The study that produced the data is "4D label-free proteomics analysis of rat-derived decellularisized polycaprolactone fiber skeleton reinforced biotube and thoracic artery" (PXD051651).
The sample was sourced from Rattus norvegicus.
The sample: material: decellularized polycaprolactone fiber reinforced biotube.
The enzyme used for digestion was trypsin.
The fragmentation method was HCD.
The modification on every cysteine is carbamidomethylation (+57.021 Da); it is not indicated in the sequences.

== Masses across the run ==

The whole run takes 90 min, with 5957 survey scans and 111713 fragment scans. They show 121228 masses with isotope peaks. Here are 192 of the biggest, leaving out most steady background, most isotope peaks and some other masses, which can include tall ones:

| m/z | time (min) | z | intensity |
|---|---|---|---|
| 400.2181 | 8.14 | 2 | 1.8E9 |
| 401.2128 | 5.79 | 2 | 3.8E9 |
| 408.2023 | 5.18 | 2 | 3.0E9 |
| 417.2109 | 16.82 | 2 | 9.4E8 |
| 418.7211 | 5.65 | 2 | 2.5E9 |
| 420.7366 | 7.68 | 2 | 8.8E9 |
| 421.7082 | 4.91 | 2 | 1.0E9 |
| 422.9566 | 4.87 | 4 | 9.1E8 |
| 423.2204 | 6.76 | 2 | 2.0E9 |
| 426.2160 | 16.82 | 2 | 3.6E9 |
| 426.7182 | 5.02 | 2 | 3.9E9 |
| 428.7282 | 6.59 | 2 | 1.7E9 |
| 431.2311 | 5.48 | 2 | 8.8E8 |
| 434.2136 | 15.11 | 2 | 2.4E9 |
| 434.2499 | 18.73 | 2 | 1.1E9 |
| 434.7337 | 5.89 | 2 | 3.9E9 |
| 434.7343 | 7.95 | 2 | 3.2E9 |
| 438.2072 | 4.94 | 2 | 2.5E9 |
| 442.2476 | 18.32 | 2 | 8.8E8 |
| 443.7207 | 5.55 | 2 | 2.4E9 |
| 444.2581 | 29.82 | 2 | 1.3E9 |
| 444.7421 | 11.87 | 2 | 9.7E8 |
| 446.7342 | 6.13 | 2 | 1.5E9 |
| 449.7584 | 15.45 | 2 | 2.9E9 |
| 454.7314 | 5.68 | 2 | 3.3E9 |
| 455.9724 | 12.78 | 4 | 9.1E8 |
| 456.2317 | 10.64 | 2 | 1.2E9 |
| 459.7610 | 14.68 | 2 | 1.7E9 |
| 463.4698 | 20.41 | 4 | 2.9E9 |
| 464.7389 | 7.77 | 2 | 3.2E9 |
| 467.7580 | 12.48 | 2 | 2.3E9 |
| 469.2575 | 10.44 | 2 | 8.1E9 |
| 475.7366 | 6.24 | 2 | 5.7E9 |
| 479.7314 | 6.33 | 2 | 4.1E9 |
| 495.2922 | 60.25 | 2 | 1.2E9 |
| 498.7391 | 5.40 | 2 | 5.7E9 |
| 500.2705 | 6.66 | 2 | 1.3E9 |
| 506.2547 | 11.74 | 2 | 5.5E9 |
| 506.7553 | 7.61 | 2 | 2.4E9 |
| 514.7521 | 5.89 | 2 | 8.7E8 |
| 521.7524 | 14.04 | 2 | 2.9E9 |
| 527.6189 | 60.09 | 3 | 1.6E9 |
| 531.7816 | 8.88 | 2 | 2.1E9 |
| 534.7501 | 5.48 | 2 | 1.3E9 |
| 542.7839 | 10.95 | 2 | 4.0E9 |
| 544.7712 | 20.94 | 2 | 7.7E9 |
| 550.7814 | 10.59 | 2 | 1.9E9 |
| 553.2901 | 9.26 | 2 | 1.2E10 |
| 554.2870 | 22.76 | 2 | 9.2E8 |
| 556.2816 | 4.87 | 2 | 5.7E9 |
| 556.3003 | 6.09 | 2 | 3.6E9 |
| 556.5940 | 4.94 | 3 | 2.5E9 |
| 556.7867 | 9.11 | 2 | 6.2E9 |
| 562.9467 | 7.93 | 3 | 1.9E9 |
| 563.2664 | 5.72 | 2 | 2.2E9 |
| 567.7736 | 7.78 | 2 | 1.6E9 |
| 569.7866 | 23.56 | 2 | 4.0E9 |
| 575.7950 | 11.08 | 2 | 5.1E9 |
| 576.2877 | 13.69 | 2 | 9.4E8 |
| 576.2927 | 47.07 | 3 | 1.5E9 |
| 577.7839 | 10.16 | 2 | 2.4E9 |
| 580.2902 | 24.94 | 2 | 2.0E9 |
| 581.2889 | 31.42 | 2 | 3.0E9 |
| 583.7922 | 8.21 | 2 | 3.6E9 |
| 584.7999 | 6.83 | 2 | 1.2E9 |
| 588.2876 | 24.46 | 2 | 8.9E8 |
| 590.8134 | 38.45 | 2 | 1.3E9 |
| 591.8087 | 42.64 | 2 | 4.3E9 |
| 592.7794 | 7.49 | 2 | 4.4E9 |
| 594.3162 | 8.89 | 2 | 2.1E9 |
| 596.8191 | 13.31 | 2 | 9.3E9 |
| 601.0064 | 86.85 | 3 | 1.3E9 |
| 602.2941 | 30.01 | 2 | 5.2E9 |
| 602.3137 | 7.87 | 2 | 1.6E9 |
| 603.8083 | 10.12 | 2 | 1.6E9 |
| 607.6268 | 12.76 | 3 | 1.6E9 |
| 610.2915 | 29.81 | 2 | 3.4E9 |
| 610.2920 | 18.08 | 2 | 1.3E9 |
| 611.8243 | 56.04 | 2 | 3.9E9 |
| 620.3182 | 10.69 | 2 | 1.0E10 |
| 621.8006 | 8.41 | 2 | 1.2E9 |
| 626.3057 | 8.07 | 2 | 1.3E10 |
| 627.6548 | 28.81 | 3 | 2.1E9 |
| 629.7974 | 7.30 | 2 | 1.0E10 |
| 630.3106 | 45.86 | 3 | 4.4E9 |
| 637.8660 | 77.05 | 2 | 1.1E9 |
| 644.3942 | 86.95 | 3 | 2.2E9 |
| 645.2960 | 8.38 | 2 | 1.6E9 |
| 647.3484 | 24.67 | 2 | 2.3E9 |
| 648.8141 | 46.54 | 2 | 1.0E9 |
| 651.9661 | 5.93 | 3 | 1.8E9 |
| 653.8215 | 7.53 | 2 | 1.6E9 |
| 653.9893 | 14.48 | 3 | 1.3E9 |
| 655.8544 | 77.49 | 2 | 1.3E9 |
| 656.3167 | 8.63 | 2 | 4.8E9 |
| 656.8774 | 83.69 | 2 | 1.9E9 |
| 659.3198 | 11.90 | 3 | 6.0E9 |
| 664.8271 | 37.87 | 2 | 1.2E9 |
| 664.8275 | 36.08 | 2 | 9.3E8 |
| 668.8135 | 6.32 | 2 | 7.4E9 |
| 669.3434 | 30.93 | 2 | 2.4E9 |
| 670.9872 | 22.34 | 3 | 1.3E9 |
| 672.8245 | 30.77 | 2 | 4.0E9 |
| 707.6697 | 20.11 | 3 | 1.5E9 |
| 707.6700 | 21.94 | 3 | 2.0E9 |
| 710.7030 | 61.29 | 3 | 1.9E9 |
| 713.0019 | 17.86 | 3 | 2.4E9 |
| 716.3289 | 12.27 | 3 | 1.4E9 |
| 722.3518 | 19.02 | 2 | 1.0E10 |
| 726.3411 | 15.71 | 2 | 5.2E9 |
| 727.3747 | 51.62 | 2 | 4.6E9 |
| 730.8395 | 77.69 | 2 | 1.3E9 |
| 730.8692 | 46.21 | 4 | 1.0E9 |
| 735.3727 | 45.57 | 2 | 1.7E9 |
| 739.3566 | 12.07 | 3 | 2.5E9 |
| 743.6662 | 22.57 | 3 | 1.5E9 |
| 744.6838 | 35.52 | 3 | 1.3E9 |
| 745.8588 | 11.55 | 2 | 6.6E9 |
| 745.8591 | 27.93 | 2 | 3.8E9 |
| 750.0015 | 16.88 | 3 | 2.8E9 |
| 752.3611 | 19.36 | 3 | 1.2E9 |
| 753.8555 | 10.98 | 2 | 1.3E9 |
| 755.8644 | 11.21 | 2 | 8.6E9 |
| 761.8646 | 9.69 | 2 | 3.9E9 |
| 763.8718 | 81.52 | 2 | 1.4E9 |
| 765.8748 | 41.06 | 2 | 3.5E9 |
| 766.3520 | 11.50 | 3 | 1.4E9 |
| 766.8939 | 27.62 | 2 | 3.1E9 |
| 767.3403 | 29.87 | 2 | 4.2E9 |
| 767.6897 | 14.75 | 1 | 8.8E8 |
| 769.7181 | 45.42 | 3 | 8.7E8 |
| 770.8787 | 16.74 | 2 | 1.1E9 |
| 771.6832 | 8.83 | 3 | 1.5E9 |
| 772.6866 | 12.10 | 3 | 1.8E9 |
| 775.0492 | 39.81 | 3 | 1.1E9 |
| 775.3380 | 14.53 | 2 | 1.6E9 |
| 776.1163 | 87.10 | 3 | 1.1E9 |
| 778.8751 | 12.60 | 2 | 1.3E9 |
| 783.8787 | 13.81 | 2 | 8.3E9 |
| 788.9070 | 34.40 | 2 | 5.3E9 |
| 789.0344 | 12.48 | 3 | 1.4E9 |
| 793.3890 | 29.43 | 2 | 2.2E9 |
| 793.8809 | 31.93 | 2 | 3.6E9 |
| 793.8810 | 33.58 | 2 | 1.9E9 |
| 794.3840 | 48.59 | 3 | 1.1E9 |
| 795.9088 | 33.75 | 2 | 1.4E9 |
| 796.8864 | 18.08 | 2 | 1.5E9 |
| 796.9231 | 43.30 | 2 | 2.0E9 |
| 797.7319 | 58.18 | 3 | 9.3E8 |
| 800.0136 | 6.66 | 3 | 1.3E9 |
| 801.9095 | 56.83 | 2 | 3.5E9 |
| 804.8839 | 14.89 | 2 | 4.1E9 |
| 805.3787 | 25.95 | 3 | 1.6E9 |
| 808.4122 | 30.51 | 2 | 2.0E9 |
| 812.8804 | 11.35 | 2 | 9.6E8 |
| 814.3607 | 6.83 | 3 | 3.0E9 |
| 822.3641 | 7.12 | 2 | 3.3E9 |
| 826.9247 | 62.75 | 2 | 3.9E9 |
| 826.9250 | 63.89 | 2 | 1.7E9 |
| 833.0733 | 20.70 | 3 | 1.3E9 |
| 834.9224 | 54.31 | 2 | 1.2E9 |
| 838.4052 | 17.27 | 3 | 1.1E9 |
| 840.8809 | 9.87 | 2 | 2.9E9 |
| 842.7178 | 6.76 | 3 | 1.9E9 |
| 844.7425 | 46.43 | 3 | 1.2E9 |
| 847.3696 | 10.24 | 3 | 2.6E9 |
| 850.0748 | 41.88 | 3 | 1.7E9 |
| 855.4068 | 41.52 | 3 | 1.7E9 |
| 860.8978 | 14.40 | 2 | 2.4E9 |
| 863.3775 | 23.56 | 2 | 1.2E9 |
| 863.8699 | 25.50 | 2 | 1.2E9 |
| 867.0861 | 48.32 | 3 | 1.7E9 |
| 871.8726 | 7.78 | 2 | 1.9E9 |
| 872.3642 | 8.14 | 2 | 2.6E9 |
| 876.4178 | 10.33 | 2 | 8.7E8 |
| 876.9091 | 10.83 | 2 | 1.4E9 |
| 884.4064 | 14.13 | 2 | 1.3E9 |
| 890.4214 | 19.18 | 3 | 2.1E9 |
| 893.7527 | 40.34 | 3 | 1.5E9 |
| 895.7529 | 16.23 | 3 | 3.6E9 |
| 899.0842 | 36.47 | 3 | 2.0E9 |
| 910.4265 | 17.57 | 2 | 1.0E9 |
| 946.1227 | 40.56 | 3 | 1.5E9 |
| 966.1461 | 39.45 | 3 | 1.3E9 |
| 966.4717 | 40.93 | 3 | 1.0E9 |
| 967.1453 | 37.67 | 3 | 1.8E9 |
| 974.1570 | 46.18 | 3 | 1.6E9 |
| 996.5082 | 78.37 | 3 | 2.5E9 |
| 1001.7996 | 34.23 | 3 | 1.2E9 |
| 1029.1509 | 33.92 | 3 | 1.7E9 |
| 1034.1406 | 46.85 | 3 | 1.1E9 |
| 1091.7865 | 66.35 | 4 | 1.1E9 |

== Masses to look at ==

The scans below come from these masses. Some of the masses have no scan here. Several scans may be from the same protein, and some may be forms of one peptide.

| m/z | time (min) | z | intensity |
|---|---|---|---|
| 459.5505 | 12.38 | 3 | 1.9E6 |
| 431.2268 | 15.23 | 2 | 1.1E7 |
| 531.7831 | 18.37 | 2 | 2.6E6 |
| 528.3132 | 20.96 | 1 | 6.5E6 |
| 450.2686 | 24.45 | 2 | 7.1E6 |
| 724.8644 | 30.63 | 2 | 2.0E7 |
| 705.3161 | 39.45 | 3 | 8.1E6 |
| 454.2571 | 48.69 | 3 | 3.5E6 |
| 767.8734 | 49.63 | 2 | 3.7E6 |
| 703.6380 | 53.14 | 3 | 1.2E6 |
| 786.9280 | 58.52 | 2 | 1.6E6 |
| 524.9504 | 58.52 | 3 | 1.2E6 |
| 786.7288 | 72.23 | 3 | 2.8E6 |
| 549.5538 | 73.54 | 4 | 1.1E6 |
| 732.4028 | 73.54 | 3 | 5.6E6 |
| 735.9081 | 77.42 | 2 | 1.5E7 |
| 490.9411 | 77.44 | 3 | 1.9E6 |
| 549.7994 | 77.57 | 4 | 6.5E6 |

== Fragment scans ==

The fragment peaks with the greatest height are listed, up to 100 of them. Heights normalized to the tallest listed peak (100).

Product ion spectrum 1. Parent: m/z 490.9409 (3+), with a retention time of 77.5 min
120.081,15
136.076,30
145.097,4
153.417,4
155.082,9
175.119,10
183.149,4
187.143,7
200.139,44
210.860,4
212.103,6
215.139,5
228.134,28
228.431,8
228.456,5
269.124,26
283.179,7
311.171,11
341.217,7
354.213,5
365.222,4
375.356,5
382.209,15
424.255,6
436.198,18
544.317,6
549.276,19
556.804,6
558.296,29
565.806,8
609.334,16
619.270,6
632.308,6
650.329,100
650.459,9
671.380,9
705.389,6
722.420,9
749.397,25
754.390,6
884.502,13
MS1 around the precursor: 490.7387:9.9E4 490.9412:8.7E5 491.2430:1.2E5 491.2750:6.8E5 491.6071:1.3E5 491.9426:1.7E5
What each peak is: 175.119 (y1 +R), 436.198 (y3 +TC), 549.276 (y4 +L), 650.329 (y5 +T), 749.397 (y6 +V), 565.806 (y10^2), 228.134 (b2 +NI), 341.217 (b3 +L), 609.334 (b6 +PGN), 722.420 (b7 +L), 705.389 (b7-NH3), 200.139 (a2), 155.082 (int. PG), 187.143 (int. TL-CO), 215.139 (int. TL), 269.124 (int. PGN), 382.209 (int. LPGN)
Putative IDs:
1. NILPGNLVTLTCR (0.99)
From: Sialic acid binding Ig like lectin 1 (Siglec1, A0ABK0M248)

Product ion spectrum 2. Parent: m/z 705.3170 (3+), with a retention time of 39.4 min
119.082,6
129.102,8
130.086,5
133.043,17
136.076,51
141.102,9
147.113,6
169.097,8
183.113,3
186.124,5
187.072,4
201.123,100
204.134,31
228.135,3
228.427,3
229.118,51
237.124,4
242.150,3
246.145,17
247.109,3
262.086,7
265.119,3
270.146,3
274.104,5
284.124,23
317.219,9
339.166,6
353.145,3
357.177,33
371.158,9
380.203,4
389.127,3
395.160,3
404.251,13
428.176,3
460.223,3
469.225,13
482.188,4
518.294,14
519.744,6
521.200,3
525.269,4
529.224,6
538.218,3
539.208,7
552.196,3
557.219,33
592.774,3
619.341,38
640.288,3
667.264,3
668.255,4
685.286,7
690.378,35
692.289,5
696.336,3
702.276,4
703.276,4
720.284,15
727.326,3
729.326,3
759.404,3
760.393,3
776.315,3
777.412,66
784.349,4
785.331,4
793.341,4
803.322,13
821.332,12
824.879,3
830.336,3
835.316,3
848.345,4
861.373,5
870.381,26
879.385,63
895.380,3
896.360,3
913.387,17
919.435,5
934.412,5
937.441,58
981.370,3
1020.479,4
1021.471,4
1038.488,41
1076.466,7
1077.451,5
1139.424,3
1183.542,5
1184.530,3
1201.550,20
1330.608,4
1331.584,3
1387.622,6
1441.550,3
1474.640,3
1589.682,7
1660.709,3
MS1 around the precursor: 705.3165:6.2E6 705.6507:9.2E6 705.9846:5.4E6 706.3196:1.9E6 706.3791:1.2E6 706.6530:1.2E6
What each peak is: 147.113 (y1 +K), 204.134 (y2 +G), 317.219 (y3 +L), 404.251 (y4 +S), 518.294 (y5 +N), 619.341 (y6 +T), 690.378 (y7 +A), 777.412 (y8 +S), 937.441 (y9 +C), 469.225 (y9^2), 1038.488 (y10 +T), 519.744 (y10^2), 1201.550 (y11 +Y), 1330.608 (y12 +E), 1387.622 (y13 +G), 1474.640 (y14 +S), 1589.682 (y15 +D), 1660.709 (y16 +A), 879.385 (y17^2 +P), 229.118 (b2 +DL), 357.177 (b3 +Q), 525.269 (b5 +PA), 640.288 (b6 +D), 727.326 (b7 +S), 784.349 (b8 +G), 913.387 (b9 +E), 1076.466 (b10 +Y), 129.102 (y1-H2O), 130.086 (y1-NH3), 186.124 (y2-H2O), 759.404 (y8-H2O), 760.393 (y8-NH3), 380.203 (y8-H2O^2), 919.435 (y9-H2O), 460.223 (y9-H2O^2), 1020.479 (y10-H2O), 1021.471 (y10-NH3), 1183.542 (y11-H2O), 1184.530 (y11-NH3), 592.774 (y11-NH3^2), 870.381 (y17-H2O^2), 934.412 (y18-H2O^2), 339.166 (b3-H2O), 895.380 (b9-H2O), 896.360 (b9-NH3), 201.123 (a2), 141.102 (int. PA-CO), 169.097 (int. PA), 187.072 (int. AD), 237.124 (int. YT-CO), 242.150 (int. LQ), 247.109 (int. YT-H2O), 262.086 (int. TC), 265.119 (int. YT), 274.104 (int. ADS), 284.124 (int. PAD), 371.158 (int. PADS), 389.127 (int. DSGE), 428.176 (int. PADSG), 557.219 (int. PADSGE), 133.043 (immonium C(cam)), 136.076 (immonium Y)
Putative IDs:
1. DLQPADSGEYTCSATNSLGK (0.99)
From: Sialic acid binding Ig like lectin 1 (Siglec1, A0ABK0M248)

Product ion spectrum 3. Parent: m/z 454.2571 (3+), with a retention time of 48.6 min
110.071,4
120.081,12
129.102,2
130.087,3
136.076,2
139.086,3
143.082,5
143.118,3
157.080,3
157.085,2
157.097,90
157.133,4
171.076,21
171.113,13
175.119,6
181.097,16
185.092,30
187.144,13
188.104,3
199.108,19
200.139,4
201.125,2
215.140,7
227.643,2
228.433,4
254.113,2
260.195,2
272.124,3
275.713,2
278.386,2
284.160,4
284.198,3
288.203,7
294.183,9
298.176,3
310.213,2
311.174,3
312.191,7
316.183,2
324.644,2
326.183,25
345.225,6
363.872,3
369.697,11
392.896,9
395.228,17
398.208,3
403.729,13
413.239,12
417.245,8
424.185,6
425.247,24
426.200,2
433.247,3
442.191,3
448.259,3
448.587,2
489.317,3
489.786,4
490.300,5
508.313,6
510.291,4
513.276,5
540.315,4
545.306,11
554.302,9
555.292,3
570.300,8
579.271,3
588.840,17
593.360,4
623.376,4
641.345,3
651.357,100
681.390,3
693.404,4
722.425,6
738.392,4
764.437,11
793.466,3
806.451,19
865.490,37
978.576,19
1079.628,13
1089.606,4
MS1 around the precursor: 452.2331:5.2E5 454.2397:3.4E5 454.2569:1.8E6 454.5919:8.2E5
What each peak is: 175.119 (y1 +R), 288.203 (y2 +L), 417.245 (y3 +E), 554.302 (y4 +H), 651.357 (y5 +P), 326.183 (y5^2), 764.437 (y6 +I), 865.490 (y7 +T), 433.247 (y7^2), 978.576 (y8 +I), 489.786 (y8^2), 1079.628 (y9 +T), 540.315 (y9^2), 588.840 (y10^2 +P), 392.896 (y10^3), 425.247 (y11^3 +P), 185.092 (b2 +SP), 157.097 (a2), 448.259 (parent-H2O^3), 448.587 (parent-NH3^3), 171.113 (int. PT-CO), 181.097 (int. PT-H2O), 187.144 (int. TI-CO), 199.108 (int. PT), 215.140 (int. TI), 294.183 (int. PTI-H2O), 312.191 (int. PTI), 413.239 (int. PTIT), 510.291 (int. PPTIT), 623.376 (int. PPTITI), 110.071 (immonium H)
Putative IDs:
1. SPPTITIPHELR (0.99)
From: Sialic acid binding Ig like lectin 1 (Siglec1, A0ABK0M248)

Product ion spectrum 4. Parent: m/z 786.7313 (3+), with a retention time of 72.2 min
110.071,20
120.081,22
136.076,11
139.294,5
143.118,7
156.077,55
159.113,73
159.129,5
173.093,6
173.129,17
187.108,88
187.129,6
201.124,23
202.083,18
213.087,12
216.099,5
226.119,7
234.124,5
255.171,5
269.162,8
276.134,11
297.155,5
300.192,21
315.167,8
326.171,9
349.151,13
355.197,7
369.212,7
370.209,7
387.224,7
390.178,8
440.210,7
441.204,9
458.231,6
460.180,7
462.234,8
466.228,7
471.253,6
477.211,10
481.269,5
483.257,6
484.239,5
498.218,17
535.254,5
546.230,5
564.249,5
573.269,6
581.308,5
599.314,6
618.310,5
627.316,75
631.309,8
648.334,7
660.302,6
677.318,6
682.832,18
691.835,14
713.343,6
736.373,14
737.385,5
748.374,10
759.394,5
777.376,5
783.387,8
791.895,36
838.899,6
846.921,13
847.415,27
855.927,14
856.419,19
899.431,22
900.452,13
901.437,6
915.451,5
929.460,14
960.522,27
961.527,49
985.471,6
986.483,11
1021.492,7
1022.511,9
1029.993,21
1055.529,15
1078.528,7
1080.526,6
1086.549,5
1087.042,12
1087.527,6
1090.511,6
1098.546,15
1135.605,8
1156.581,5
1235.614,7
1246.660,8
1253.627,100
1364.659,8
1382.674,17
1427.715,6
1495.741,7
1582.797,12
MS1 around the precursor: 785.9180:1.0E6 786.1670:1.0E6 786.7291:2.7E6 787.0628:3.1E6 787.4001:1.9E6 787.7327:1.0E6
What each peak is: 156.077 (y1 +H), 269.162 (y2 +L), 370.209 (y3 +T), 471.253 (y4 +T), 599.314 (y5 +Q), 736.373 (y6 +H), 899.431 (y7 +Y), 1055.529 (y9 +GV), 1156.581 (y10 +T), 1253.627 (y11 +P), 627.316 (y11^2), 1382.674 (y12 +E), 691.835 (y12^2), 1495.741 (y13 +L), 748.374 (y13^2), 1582.797 (y14 +S), 791.895 (y14^2), 855.927 (y15^2 +Q), 929.460 (y16^2 +F), 986.483 (y17^2 +N), 1029.993 (y18^2 +S), 1086.549 (y19^2 +I), 187.108 (b2 +SV), 300.192 (b3 +I), 387.224 (b4 +S), 648.334 (b6 +NF), 581.308 (y5-H2O), 1235.614 (y11-H2O), 618.310 (y11-H2O^2), 1364.659 (y12-H2O), 682.832 (y12-H2O^2), 783.387 (y14-NH3^2), 846.921 (y15-H2O^2), 847.415 (y15-NH3^2), 1021.492 (y18-NH3^2), 369.212 (b4-H2O), 483.257 (b5-H2O), 484.239 (b5-NH3), 631.309 (b6-NH3), 1087.527 (b10-H2O), 159.113 (a2), 173.129 (int. IS-CO), 201.124 (int. IS), 202.083 (int. SN), 216.099 (int. QS), 276.134 (int. FQ), 297.155 (int. ISN-H2O), 315.167 (int. ISN), 349.151 (int. SNF), 355.197 (int. PTGV), 390.178 (int. NFQ), 462.234 (int. ISNF), 477.211 (int. SNFQ), 110.071 (immonium H), 120.081 (immonium F), 136.076 (immonium Y), 1087.042 (y19^2+i)
Putative IDs:
1. SVISNFQSLEPTGVYHQTTLH (0.99)
From: Sialic acid binding Ig like lectin 1 (Siglec1, A0ABK0M248)

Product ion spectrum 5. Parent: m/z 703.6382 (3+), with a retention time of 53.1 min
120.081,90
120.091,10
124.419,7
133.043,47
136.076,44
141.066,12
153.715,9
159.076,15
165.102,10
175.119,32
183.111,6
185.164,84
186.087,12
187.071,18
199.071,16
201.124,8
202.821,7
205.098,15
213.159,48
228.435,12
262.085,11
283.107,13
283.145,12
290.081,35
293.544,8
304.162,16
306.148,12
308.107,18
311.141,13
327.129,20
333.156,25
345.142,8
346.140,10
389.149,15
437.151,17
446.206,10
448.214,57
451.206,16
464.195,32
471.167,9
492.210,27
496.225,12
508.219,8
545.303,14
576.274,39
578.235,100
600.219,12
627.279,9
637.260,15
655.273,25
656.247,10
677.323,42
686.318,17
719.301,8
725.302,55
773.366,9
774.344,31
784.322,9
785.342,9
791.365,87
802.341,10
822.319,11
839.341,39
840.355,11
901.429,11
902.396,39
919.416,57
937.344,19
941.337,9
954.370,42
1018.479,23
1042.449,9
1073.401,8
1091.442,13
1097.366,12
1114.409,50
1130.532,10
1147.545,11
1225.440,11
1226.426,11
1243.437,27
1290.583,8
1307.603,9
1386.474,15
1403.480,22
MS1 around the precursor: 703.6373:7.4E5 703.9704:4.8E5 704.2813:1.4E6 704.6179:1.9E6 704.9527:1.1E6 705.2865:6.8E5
What each peak is: 175.119 (y1 +R), 304.162 (y2 +E), 448.214 (y4 +GS), 576.274 (y5 +Q), 677.323 (y6 +T), 791.365 (y7 +N), 919.416 (y8 +Q), 1147.545 (y10 +EV), 187.071 (b2 +AD), 345.142 (b4 +TG), 492.210 (b5 +F), 655.273 (b6 +Y), 802.341 (b7 +F), 774.344 (y7-NH3), 902.396 (y8-NH3), 451.206 (y8-H2O^2), 719.301 (y12-NH3^2), 327.129 (b4-H2O), 637.260 (b6-H2O), 1073.401 (b9-H2O), 159.076 (a2), 627.279 (a6), 186.087 (int. QG), 205.098 (int. GF), 262.085 (int. CE-CO), 283.145 (int. FY-CO), 290.081 (int. CE), 308.107 (int. FC), 311.141 (int. FY), 389.149 (int. CEV), 437.151 (int. FCE), 471.167 (int. YFC), 120.081 (immonium F), 133.043 (immonium C(cam)), 136.076 (immonium Y)
Putative IDs:
1. ADTGFYFCEVQNTQGSER (0.99)
From: Sialic acid binding Ig like lectin 1 (Siglec1, A0ABK0M248)
Looks chimeric with: VIFGQYCECDNFNCER [z=3] - 213.159 (b2), 464.195 (y3), 578.235 (y4), 725.302 (y5), 954.370 (y7), 1114.409 (y8), 1403.480 (y10)

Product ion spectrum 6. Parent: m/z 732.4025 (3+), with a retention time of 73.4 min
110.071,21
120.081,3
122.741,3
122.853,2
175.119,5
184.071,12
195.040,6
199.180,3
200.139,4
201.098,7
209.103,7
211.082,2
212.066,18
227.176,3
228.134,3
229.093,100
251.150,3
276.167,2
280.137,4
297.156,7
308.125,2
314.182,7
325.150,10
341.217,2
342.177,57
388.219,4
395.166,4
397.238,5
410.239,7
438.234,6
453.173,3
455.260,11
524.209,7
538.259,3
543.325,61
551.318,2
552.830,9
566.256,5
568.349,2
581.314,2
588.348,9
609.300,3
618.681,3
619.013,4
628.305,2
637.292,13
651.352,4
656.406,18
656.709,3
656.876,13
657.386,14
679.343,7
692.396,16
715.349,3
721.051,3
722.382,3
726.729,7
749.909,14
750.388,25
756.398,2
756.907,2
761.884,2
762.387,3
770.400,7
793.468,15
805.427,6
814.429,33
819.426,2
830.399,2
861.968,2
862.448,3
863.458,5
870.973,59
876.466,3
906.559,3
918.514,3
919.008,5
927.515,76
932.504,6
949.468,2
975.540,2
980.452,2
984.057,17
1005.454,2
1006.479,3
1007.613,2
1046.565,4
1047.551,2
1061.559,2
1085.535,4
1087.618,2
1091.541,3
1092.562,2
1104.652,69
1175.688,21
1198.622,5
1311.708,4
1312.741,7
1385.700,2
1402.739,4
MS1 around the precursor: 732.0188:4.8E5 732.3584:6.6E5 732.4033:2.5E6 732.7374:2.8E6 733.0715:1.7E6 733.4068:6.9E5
What each peak is: 175.119 (y1 +R), 276.167 (y2 +T), 543.325 (y5 +PAV), 656.406 (y6 +L), 793.468 (y7 +H), 397.238 (y7^2), 906.559 (y8 +L), 1104.652 (y10 +PT), 552.830 (y10^2), 1175.688 (y11 +A), 588.348 (y11^2), 1312.741 (y12 +H), 656.876 (y12^2), 692.396 (y13^2 +A), 749.909 (y14^2 +D), 814.429 (y15^2 +E), 870.973 (y16^2 +L), 927.515 (y17^2 +L), 618.681 (y17^3), 984.057 (y18^2 +I), 229.093 (b2 +NN), 342.177 (b3 +I), 455.260 (b4 +L), 568.349 (b5 +L), 1091.541 (b10), 1402.739 (b13 +PTL), 770.400 (b14^2 +H), 1087.618 (y10-NH3), 805.427 (y15-H2O^2), 861.968 (y16-H2O^2), 918.514 (y17-H2O^2), 919.008 (y17-NH3^2), 975.540 (y18-NH3^2), 211.082 (b2-H2O), 212.066 (b2-NH3), 325.150 (b3-NH3), 438.234 (b4-NH3), 551.318 (b5-NH3), 1385.700 (b13-NH3), 761.884 (b14-NH3^2), 201.098 (a2), 314.182 (a3), 726.729 (parent-NH3^3), 199.180 (int. IL-CO), 200.139 (int. NI-CO), 209.103 (int. AH), 227.176 (int. IL), 228.134 (int. NI), 251.150 (int. LH), 341.217 (int. NIL), 395.166 (int. DAHA), 453.173 (int. EDAH), 110.071 (immonium H), 619.013 (y17^3+i), 762.387 (b14-NH3^2+i)
Putative IDs:
1. NNILLEDAHAPTLHLPAVTR (0.99)
From: Sialic acid binding Ig like lectin 1 (Siglec1, A0ABK0M248)

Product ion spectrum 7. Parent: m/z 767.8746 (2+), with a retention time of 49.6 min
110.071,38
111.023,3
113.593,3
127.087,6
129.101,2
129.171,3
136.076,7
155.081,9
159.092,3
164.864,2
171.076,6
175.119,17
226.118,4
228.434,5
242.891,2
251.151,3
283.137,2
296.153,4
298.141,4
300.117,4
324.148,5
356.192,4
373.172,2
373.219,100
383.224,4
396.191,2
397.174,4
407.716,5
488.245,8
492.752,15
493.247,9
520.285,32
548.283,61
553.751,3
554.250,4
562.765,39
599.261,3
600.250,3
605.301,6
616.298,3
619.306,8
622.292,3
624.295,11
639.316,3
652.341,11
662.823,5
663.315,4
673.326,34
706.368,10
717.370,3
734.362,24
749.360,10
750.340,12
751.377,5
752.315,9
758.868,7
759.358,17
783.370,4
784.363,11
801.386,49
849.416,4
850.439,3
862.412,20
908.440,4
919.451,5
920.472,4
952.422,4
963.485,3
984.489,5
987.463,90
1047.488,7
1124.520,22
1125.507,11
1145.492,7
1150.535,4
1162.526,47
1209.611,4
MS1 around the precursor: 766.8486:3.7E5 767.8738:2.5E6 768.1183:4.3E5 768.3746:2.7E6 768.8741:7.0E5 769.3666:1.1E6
What each peak is: 175.119 (y1 +R), 373.219 (y3 +PT), 488.245 (y4 +D), 616.298 (y5 +Q), 673.326 (y6 +G), 801.386 (y7 +Q), 987.463 (y8 +W), 1124.520 (y9 +H), 562.765 (y9^2), 619.306 (y10^2 +L), 662.823 (y11^2 +S), 298.141 (b3 +(pyro)-QVS), 548.283 (b5 +LH), 734.362 (b6 +W), 862.412 (b7 +Q), 1162.526 (b10 +GQD), 356.192 (y3-NH3), 783.370 (y7-H2O), 784.363 (y7-NH3), 554.250 (y9-NH3^2), 1145.492 (b10-NH3), 520.285 (a5), 706.368 (a6), 758.868 (parent-H2O^2), 759.358 (parent-NH3^2), 251.151 (int. LH), 296.153 (int. HW-CO), 324.148 (int. HW), 110.071 (immonium H), 159.092 (immonium W)
Putative IDs:
1. (pyro)-QVSLHWQGQDPTR (0.99)
From: Sialic acid binding Ig like lectin 1 (Siglec1, A0ABK0M248)

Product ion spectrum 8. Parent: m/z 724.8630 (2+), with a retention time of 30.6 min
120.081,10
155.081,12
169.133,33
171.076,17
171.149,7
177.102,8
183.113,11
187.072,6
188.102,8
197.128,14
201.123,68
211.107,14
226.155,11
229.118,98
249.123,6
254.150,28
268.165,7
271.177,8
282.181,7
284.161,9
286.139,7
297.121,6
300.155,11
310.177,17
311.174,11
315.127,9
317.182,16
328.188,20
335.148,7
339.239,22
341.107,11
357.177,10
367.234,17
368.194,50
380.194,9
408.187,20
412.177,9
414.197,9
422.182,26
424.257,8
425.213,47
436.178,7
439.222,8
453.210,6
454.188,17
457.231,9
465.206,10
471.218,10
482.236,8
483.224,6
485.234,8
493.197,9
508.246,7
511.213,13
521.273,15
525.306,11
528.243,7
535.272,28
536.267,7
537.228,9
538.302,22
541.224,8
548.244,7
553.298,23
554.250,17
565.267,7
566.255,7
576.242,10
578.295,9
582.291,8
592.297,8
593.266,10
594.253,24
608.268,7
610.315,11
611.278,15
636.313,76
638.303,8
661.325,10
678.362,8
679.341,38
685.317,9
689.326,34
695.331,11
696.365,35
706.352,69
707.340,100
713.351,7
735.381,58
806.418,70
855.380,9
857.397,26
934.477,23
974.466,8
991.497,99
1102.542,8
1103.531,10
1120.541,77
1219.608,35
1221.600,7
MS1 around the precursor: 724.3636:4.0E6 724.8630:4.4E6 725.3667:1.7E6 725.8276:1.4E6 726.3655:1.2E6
What each peak is: 335.148 (y2 +CR), 422.182 (y3 +S), 636.313 (y5 +TL), 735.381 (y6 +V), 368.194 (y6^2), 806.418 (y7 +A), 934.477 (y8 +Q), 991.497 (y9 +G), 1120.541 (y10 +E), 1219.608 (y11 +V), 610.315 (y11^2), 229.118 (b2 +EV), 328.188 (b3 +V), 457.231 (b4 +E), 713.351 (b7 +GQA), 974.466 (y9-NH3), 1102.542 (y10-H2O), 211.107 (b2-H2O), 310.177 (b3-H2O), 439.222 (b4-H2O), 695.331 (b7-H2O), 201.123 (a2), 187.072 (int. EG), 286.139 (int. VEG), 297.121 (int. EGQ-H2O), 315.127 (int. EGQ), 414.197 (int. VEGQ)
Putative IDs:
1. EVVEGQAVTLSCR as its M+1 isotope (0.99)
From: Sialic acid binding Ig like lectin 1 (Siglec1, A0ABK0M248)

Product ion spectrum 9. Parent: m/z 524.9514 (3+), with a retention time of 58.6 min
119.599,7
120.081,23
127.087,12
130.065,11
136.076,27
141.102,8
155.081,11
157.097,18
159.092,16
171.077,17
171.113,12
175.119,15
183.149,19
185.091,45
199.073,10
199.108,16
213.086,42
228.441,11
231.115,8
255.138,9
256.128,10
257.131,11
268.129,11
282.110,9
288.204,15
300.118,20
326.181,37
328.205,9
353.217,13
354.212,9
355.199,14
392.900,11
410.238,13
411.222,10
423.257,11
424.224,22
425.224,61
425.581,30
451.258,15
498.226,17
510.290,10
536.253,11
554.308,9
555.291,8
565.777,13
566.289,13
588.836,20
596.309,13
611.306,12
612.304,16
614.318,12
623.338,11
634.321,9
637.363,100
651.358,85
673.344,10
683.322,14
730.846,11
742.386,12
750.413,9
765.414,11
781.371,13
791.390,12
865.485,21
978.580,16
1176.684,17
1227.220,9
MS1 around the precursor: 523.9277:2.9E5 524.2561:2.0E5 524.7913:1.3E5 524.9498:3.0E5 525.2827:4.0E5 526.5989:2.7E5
Relative to scan 3, this peptide measures about 212.08 Da heavier. Shared peaks include scan 3's y1, y2, y4, y5, y5^2, y7, y8 and y10^2.
What each peak is: 175.119 (y1 +R), 288.204 (y2 +L), 554.308 (y4 +HE), 651.358 (y5 +P), 326.181 (y5^2), 865.485 (y7 +TI), 978.580 (y8 +I), 1176.684 (y10 +PT), 588.836 (y10^2), 637.363 (y11^2 +P), 213.086 (b2 +DP), 300.118 (b3 +S), 634.321 (y5-NH3), 282.110 (b3-H2O), 791.390 (b8-H2O), 185.091 (a2), 510.290 (int. PPTIT)
Putative IDs:
1. DPSPPTITIPHELR (0.99)
From: Sialic acid binding Ig like lectin 1 (Siglec1, A0ABK0M248)

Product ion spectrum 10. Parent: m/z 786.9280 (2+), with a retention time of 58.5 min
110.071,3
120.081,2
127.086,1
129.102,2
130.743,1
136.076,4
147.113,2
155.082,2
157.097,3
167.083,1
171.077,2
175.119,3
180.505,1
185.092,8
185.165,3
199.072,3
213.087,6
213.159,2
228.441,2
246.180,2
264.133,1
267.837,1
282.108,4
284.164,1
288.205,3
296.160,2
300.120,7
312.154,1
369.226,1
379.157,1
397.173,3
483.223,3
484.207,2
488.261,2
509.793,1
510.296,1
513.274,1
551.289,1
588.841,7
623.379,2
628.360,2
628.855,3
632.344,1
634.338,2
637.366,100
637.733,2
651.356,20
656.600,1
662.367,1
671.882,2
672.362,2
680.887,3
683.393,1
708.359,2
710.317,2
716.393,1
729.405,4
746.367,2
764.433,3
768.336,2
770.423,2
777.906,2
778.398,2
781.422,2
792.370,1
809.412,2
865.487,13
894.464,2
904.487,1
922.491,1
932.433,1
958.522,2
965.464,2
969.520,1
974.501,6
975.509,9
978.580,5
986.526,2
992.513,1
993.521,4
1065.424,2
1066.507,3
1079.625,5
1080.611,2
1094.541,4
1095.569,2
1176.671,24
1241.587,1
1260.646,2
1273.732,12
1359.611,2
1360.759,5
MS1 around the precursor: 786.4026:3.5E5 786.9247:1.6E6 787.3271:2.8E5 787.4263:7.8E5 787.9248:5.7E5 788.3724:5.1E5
Same neutral mass as scan 9, in a different charge state and at about the same time. Recurring here: scan 9's y1, y2, y5, y7, y8, y10, y10^2 and y11^2.
What each peak is: 175.119 (y1 +R), 288.205 (y2 +L), 651.356 (y5 +PHE), 764.433 (y6 +I), 865.487 (y7 +T), 978.580 (y8 +I), 1079.625 (y9 +T), 1176.671 (y10 +P), 588.841 (y10^2), 1273.732 (y11 +P), 637.366 (y11^2), 1360.759 (y12 +S), 680.887 (y12^2), 729.405 (y13^2 +P), 213.087 (b2 +DP), 300.120 (b3 +S), 397.173 (b4 +P), 708.359 (b7 +PTI), 809.412 (b8 +T), 922.491 (b9 +I), 634.338 (y5-NH3), 628.360 (y11-H2O^2), 628.855 (y11-NH3^2), 671.882 (y12-H2O^2), 672.362 (y12-NH3^2), 282.108 (b3-H2O), 379.157 (b4-H2O), 904.487 (b9-H2O), 185.092 (a2), 777.906 (parent-H2O^2), 778.398 (parent-NH3^2), 296.160 (int. PPT), 510.296 (int. PPTIT), 623.379 (int. PPTITI), 110.071 (immonium H)
Putative IDs:
1. DPSPPTITIPHELR (0.90)
From: Sialic acid binding Ig like lectin 1 (Siglec1, A0ABK0M248)

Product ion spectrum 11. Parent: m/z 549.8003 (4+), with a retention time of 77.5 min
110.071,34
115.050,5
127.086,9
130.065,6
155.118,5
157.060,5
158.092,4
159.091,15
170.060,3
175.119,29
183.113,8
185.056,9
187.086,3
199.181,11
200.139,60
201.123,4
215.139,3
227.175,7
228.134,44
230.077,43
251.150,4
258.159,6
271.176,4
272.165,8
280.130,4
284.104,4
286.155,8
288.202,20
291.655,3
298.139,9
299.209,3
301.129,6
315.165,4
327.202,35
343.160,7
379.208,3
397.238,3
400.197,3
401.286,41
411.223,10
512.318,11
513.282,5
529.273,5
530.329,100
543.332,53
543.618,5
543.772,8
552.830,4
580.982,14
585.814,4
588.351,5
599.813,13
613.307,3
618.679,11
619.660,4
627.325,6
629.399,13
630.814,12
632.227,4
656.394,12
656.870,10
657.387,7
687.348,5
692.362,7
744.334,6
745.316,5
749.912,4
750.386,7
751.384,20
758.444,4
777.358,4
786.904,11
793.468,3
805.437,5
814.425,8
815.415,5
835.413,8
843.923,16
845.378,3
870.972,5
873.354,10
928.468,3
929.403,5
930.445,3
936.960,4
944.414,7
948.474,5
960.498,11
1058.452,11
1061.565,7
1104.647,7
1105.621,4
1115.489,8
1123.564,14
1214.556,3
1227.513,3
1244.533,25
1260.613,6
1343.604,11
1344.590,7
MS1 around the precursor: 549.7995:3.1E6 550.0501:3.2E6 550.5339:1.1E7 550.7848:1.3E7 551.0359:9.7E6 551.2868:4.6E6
Compared with scan 6, this peptide measures about 0.99 Da heavier. The peaks in common include scan 6's y10, y10^2, y11^2, y12^2, y14^2, y15^2, y16^2 and y17^3. Moved by the same mass: that scan's b2 to 230.077, b3 to 343.160.
What each peak is: 175.119 (y1 +R), 543.332 (y5), 272.165 (y5^2), 793.468 (y7 +HL), 397.238 (y7^2), 1104.647 (y10 +PTL), 552.830 (y10^2), 588.351 (y11^2 +A), 656.870 (y12^2 +H), 749.912 (y14^2 +DA), 814.425 (y15^2 +E), 870.972 (y16^2 +L), 580.982 (y16^3), 618.679 (y17^3 +L), 230.077 (b2 +NN(deam)), 343.160 (b3 +I), 158.092 (y1-NH3), 258.159 (y2-H2O), 805.437 (y15-H2O^2), 315.165 (a3), 110.071 (immonium H)
Putative IDs:
1. NN(deam)ILLEDAHAPTLHLPAVTR (0.55)
2. N(deam)NILLEDAHAPTLHLPAVTR (0.35)
From: Sialic acid binding Ig like lectin 1 (Siglec1, A0ABK0M248)

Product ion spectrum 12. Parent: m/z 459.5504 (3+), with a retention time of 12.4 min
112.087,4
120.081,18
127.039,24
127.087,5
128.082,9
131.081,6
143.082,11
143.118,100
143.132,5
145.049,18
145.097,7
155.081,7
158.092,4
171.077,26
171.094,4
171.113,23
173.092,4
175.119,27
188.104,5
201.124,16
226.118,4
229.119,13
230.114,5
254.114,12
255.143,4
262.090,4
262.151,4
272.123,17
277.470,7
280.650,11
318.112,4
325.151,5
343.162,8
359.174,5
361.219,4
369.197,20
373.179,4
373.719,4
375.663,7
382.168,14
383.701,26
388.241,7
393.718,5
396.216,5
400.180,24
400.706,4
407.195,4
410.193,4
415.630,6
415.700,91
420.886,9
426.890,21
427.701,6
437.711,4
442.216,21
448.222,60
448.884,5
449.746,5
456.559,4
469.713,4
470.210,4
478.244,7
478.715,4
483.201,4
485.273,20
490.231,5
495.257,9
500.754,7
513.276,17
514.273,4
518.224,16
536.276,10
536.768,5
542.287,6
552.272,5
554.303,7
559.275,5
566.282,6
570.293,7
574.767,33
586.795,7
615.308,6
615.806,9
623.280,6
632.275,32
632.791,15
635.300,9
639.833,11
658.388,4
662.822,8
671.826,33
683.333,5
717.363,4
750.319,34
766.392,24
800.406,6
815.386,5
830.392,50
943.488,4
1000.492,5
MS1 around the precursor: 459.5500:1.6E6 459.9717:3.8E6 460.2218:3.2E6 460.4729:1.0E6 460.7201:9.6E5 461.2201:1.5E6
What each peak is: 175.119 (y1 +R), 388.241 (y3 +GR), 280.650 (y5^2 +GD), 410.193 (y8^2 +SGD), 518.224 (y10^2 +DT), 574.767 (y11^2 +L), 632.275 (y12^2 +D), 229.119 (b2 +LD), 158.092 (y1-NH3), 542.287 (y5-H2O), 623.280 (y12-H2O^2), 201.124 (a2), 112.087 (immonium R-NH3)
Putative IDs:
1. LDLDTSGDGDGRR (0.90)
From: Sialic acid binding Ig like lectin 1 (Siglec1, A0ABK0M248)

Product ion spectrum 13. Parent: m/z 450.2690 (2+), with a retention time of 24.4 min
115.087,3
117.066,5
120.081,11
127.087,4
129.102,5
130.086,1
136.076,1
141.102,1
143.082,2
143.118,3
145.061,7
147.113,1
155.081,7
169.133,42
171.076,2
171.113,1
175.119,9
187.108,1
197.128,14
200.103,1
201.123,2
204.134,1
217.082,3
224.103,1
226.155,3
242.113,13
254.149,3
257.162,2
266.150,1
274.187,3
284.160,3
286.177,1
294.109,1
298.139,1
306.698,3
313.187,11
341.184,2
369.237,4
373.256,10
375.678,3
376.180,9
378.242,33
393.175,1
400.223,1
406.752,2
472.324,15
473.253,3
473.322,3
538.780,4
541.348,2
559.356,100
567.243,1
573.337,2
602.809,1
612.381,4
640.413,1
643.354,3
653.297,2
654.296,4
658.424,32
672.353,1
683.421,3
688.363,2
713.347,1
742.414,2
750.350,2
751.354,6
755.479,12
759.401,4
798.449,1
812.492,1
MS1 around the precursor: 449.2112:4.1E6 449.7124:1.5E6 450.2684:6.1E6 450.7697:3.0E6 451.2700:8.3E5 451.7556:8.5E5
What each peak is: 175.119 (y1 +R), 274.187 (y2 +V), 373.256 (y3 +V), 472.324 (y4 +V), 559.356 (y5 +S), 658.424 (y6 +V), 755.479 (y7 +P), 378.242 (y7^2), 812.492 (y8 +G), 406.752 (y8^2), 145.061 (b2 +SG), 242.113 (b3 +P), 341.184 (b4 +V), 257.162 (y2-NH3), 541.348 (y5-H2O), 640.413 (y6-H2O), 369.237 (y7-H2O^2), 224.103 (b3-H2O), 117.066 (a2), 313.187 (a4), 127.087 (int. GP-CO), 155.081 (int. GP), 169.133 (int. PV-CO), 187.108 (int. VS), 197.128 (int. PV), 254.149 (int. GPV), 266.150 (int. PVS-H2O), 284.160 (int. PVS), 286.177 (int. VSV)
Putative IDs:
1. SGPVSVVVR (0.99)
From: Sialic acid binding Ig like lectin 1 (Siglec1, A0ABK0M248)

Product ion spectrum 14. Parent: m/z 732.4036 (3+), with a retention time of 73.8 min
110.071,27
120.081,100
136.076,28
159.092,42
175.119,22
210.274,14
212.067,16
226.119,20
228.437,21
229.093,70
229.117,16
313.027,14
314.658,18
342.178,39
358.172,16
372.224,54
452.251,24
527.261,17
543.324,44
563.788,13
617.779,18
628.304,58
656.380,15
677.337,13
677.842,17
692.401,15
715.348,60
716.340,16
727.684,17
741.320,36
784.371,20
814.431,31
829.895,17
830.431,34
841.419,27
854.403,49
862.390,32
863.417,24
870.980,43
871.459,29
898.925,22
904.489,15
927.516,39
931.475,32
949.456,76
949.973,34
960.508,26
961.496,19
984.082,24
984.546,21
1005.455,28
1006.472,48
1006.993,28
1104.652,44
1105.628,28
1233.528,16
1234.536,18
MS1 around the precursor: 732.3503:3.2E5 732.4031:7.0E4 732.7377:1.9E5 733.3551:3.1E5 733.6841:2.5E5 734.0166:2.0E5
The same precursor as scan 6 and at about the same time. The peaks in common include that scan's b3, y1, y5, y10, y13^2, y15^2, y16^2 and y17^2.
What each peak is: 175.119 (y1 +R), 543.324 (y5), 1104.652 (y10), 692.401 (y13^2 +AHA), 814.431 (y15^2 +ED), 870.980 (y16^2 +L), 927.516 (y17^2 +L), 229.093 (b2 +NN), 342.178 (b3 +I), 212.067 (b2-NH3), 110.071 (immonium H)
Putative IDs:
1. NNILLEDAHAPTLHLPAVTR (0.90)
From: Sialic acid binding Ig like lectin 1 (Siglec1, A0ABK0M248)

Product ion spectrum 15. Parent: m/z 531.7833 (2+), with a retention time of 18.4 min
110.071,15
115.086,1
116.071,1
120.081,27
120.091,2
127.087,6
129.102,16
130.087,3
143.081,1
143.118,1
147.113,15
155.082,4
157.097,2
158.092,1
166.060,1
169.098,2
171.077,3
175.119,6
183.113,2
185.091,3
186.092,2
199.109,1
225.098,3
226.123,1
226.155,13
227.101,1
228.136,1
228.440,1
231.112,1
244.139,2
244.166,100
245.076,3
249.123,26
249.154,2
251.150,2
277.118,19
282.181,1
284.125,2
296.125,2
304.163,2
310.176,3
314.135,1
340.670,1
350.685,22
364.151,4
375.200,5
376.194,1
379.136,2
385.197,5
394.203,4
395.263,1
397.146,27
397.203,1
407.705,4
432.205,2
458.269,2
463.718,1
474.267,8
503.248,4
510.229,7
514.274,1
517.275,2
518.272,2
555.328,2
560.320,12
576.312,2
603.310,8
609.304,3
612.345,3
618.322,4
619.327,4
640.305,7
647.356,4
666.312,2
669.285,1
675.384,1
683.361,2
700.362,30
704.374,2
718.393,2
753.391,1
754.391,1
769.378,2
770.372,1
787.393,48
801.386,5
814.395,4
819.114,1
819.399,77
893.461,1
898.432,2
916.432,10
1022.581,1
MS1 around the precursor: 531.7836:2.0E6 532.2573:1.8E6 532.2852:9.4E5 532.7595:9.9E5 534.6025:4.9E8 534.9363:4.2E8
What each peak is: 147.113 (y1 +K), 244.166 (y2 +P), 503.248 (y5 +SGD), 640.305 (y6 +H), 753.391 (y7 +I), 310.176 (b3 +(pyro)-QVV), 560.320 (b5 +IH), 647.356 (b6 +S), 704.374 (b7 +G), 819.399 (b8 +D), 129.102 (y1-H2O), 130.087 (y1-NH3), 226.155 (y2-H2O), 801.386 (b8-H2O), 183.113 (a2), 282.181 (a3), 397.146 (int. HSGD), 110.071 (immonium H)
Putative IDs:
1. (pyro)-QVVIHSGDPK (0.99)
From: Sialic acid binding Ig like lectin 1 (Siglec1, A0ABK0M248)
Looks chimeric with: FESPEVAER [z=2] - 175.119 (y1), 277.118 (b2), 304.163 (y2), 364.151 (b3), 375.200 (y3), 474.267 (y4), 603.310 (y5), 700.362 (y6), 787.393 (y7), 916.432 (y8)

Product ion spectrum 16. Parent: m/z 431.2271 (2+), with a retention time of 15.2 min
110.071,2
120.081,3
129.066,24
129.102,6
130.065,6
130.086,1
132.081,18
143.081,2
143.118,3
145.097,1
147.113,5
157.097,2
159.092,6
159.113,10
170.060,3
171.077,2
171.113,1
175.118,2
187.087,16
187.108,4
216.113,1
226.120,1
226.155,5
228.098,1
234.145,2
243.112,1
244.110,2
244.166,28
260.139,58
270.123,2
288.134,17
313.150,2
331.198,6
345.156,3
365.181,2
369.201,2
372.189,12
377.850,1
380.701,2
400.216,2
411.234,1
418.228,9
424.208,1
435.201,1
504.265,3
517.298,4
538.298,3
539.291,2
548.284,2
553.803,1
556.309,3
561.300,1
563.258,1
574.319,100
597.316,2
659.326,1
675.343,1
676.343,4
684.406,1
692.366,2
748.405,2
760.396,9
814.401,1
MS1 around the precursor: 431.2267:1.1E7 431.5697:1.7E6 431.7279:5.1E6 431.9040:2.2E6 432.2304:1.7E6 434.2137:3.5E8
What each peak is: 147.113 (y1 +K), 244.166 (y2 +P), 331.198 (y3 +S), 418.228 (y4 +S), 517.298 (y5 +V), 574.319 (y6 +G), 760.396 (y7 +W), 380.701 (y7^2), 288.134 (b2 +TW), 345.156 (b3 +G), 129.102 (y1-H2O), 130.086 (y1-NH3), 226.155 (y2-H2O), 400.216 (y4-H2O), 556.309 (y6-H2O), 372.189 (y7-NH3^2), 270.123 (b2-H2O), 260.139 (a2), 157.097 (int. GV), 159.113 (int. VS-CO), 187.108 (int. VS), 216.113 (int. WG-CO), 244.110 (int. WG), 159.092 (immonium W)
Putative IDs:
1. TWGVSSPK (0.99)
From: Sialic acid binding Ig like lectin 1 (Siglec1, A0ABK0M248)

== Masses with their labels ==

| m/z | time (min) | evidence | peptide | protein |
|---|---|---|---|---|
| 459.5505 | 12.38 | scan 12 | LDLDTSGDGDGRR | Siglec1 |
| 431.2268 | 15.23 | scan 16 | TWGVSSPK | Siglec1 |
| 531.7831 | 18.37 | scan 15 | (pyro)-QVVIHSGDPK | Siglec1 |
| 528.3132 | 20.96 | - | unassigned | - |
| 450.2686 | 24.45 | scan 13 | SGPVSVVVR | Siglec1 |
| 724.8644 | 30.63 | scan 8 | EVVEGQAVTLSCR as its M+1 isotope | Siglec1 |
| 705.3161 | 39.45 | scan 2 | DLQPADSGEYTCSATNSLGK | Siglec1 |
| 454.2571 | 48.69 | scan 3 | SPPTITIPHELR | Siglec1 |
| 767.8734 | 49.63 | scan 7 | (pyro)-QVSLHWQGQDPTR | Siglec1 |
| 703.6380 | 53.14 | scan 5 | ADTGFYFCEVQNTQGSER | Siglec1 |
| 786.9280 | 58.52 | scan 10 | DPSPPTITIPHELR | Siglec1 |
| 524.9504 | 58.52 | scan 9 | DPSPPTITIPHELR | Siglec1 |
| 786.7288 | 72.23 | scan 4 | SVISNFQSLEPTGVYHQTTLH | Siglec1 |
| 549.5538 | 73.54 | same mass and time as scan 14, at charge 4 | NNILLEDAHAPTLHLPAVTR | Siglec1 |
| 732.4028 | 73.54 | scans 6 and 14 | NNILLEDAHAPTLHLPAVTR | Siglec1 |
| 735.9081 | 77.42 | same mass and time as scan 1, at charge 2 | NILPGNLVTLTCR | Siglec1 |
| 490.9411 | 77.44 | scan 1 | NILPGNLVTLTCR | Siglec1 |
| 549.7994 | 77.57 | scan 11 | NN(deam)ILLEDAHAPTLHLPAVTR (uncertain) | Siglec1 |

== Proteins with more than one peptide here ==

- Scans 1, 2, 3, 4, 5, 6, 7, 8, 9, 10, 11, 12, 13, 14, 15 and 16: 13 peptides of Sialic acid binding Ig like lectin 1 (Siglec1, A0ABK0M248). These scans cover residues 20-27, 68-77, 138-151, 171-204, 252-264, 364-410, 481-500, 521-533 and 608-620 of its 1700 residues.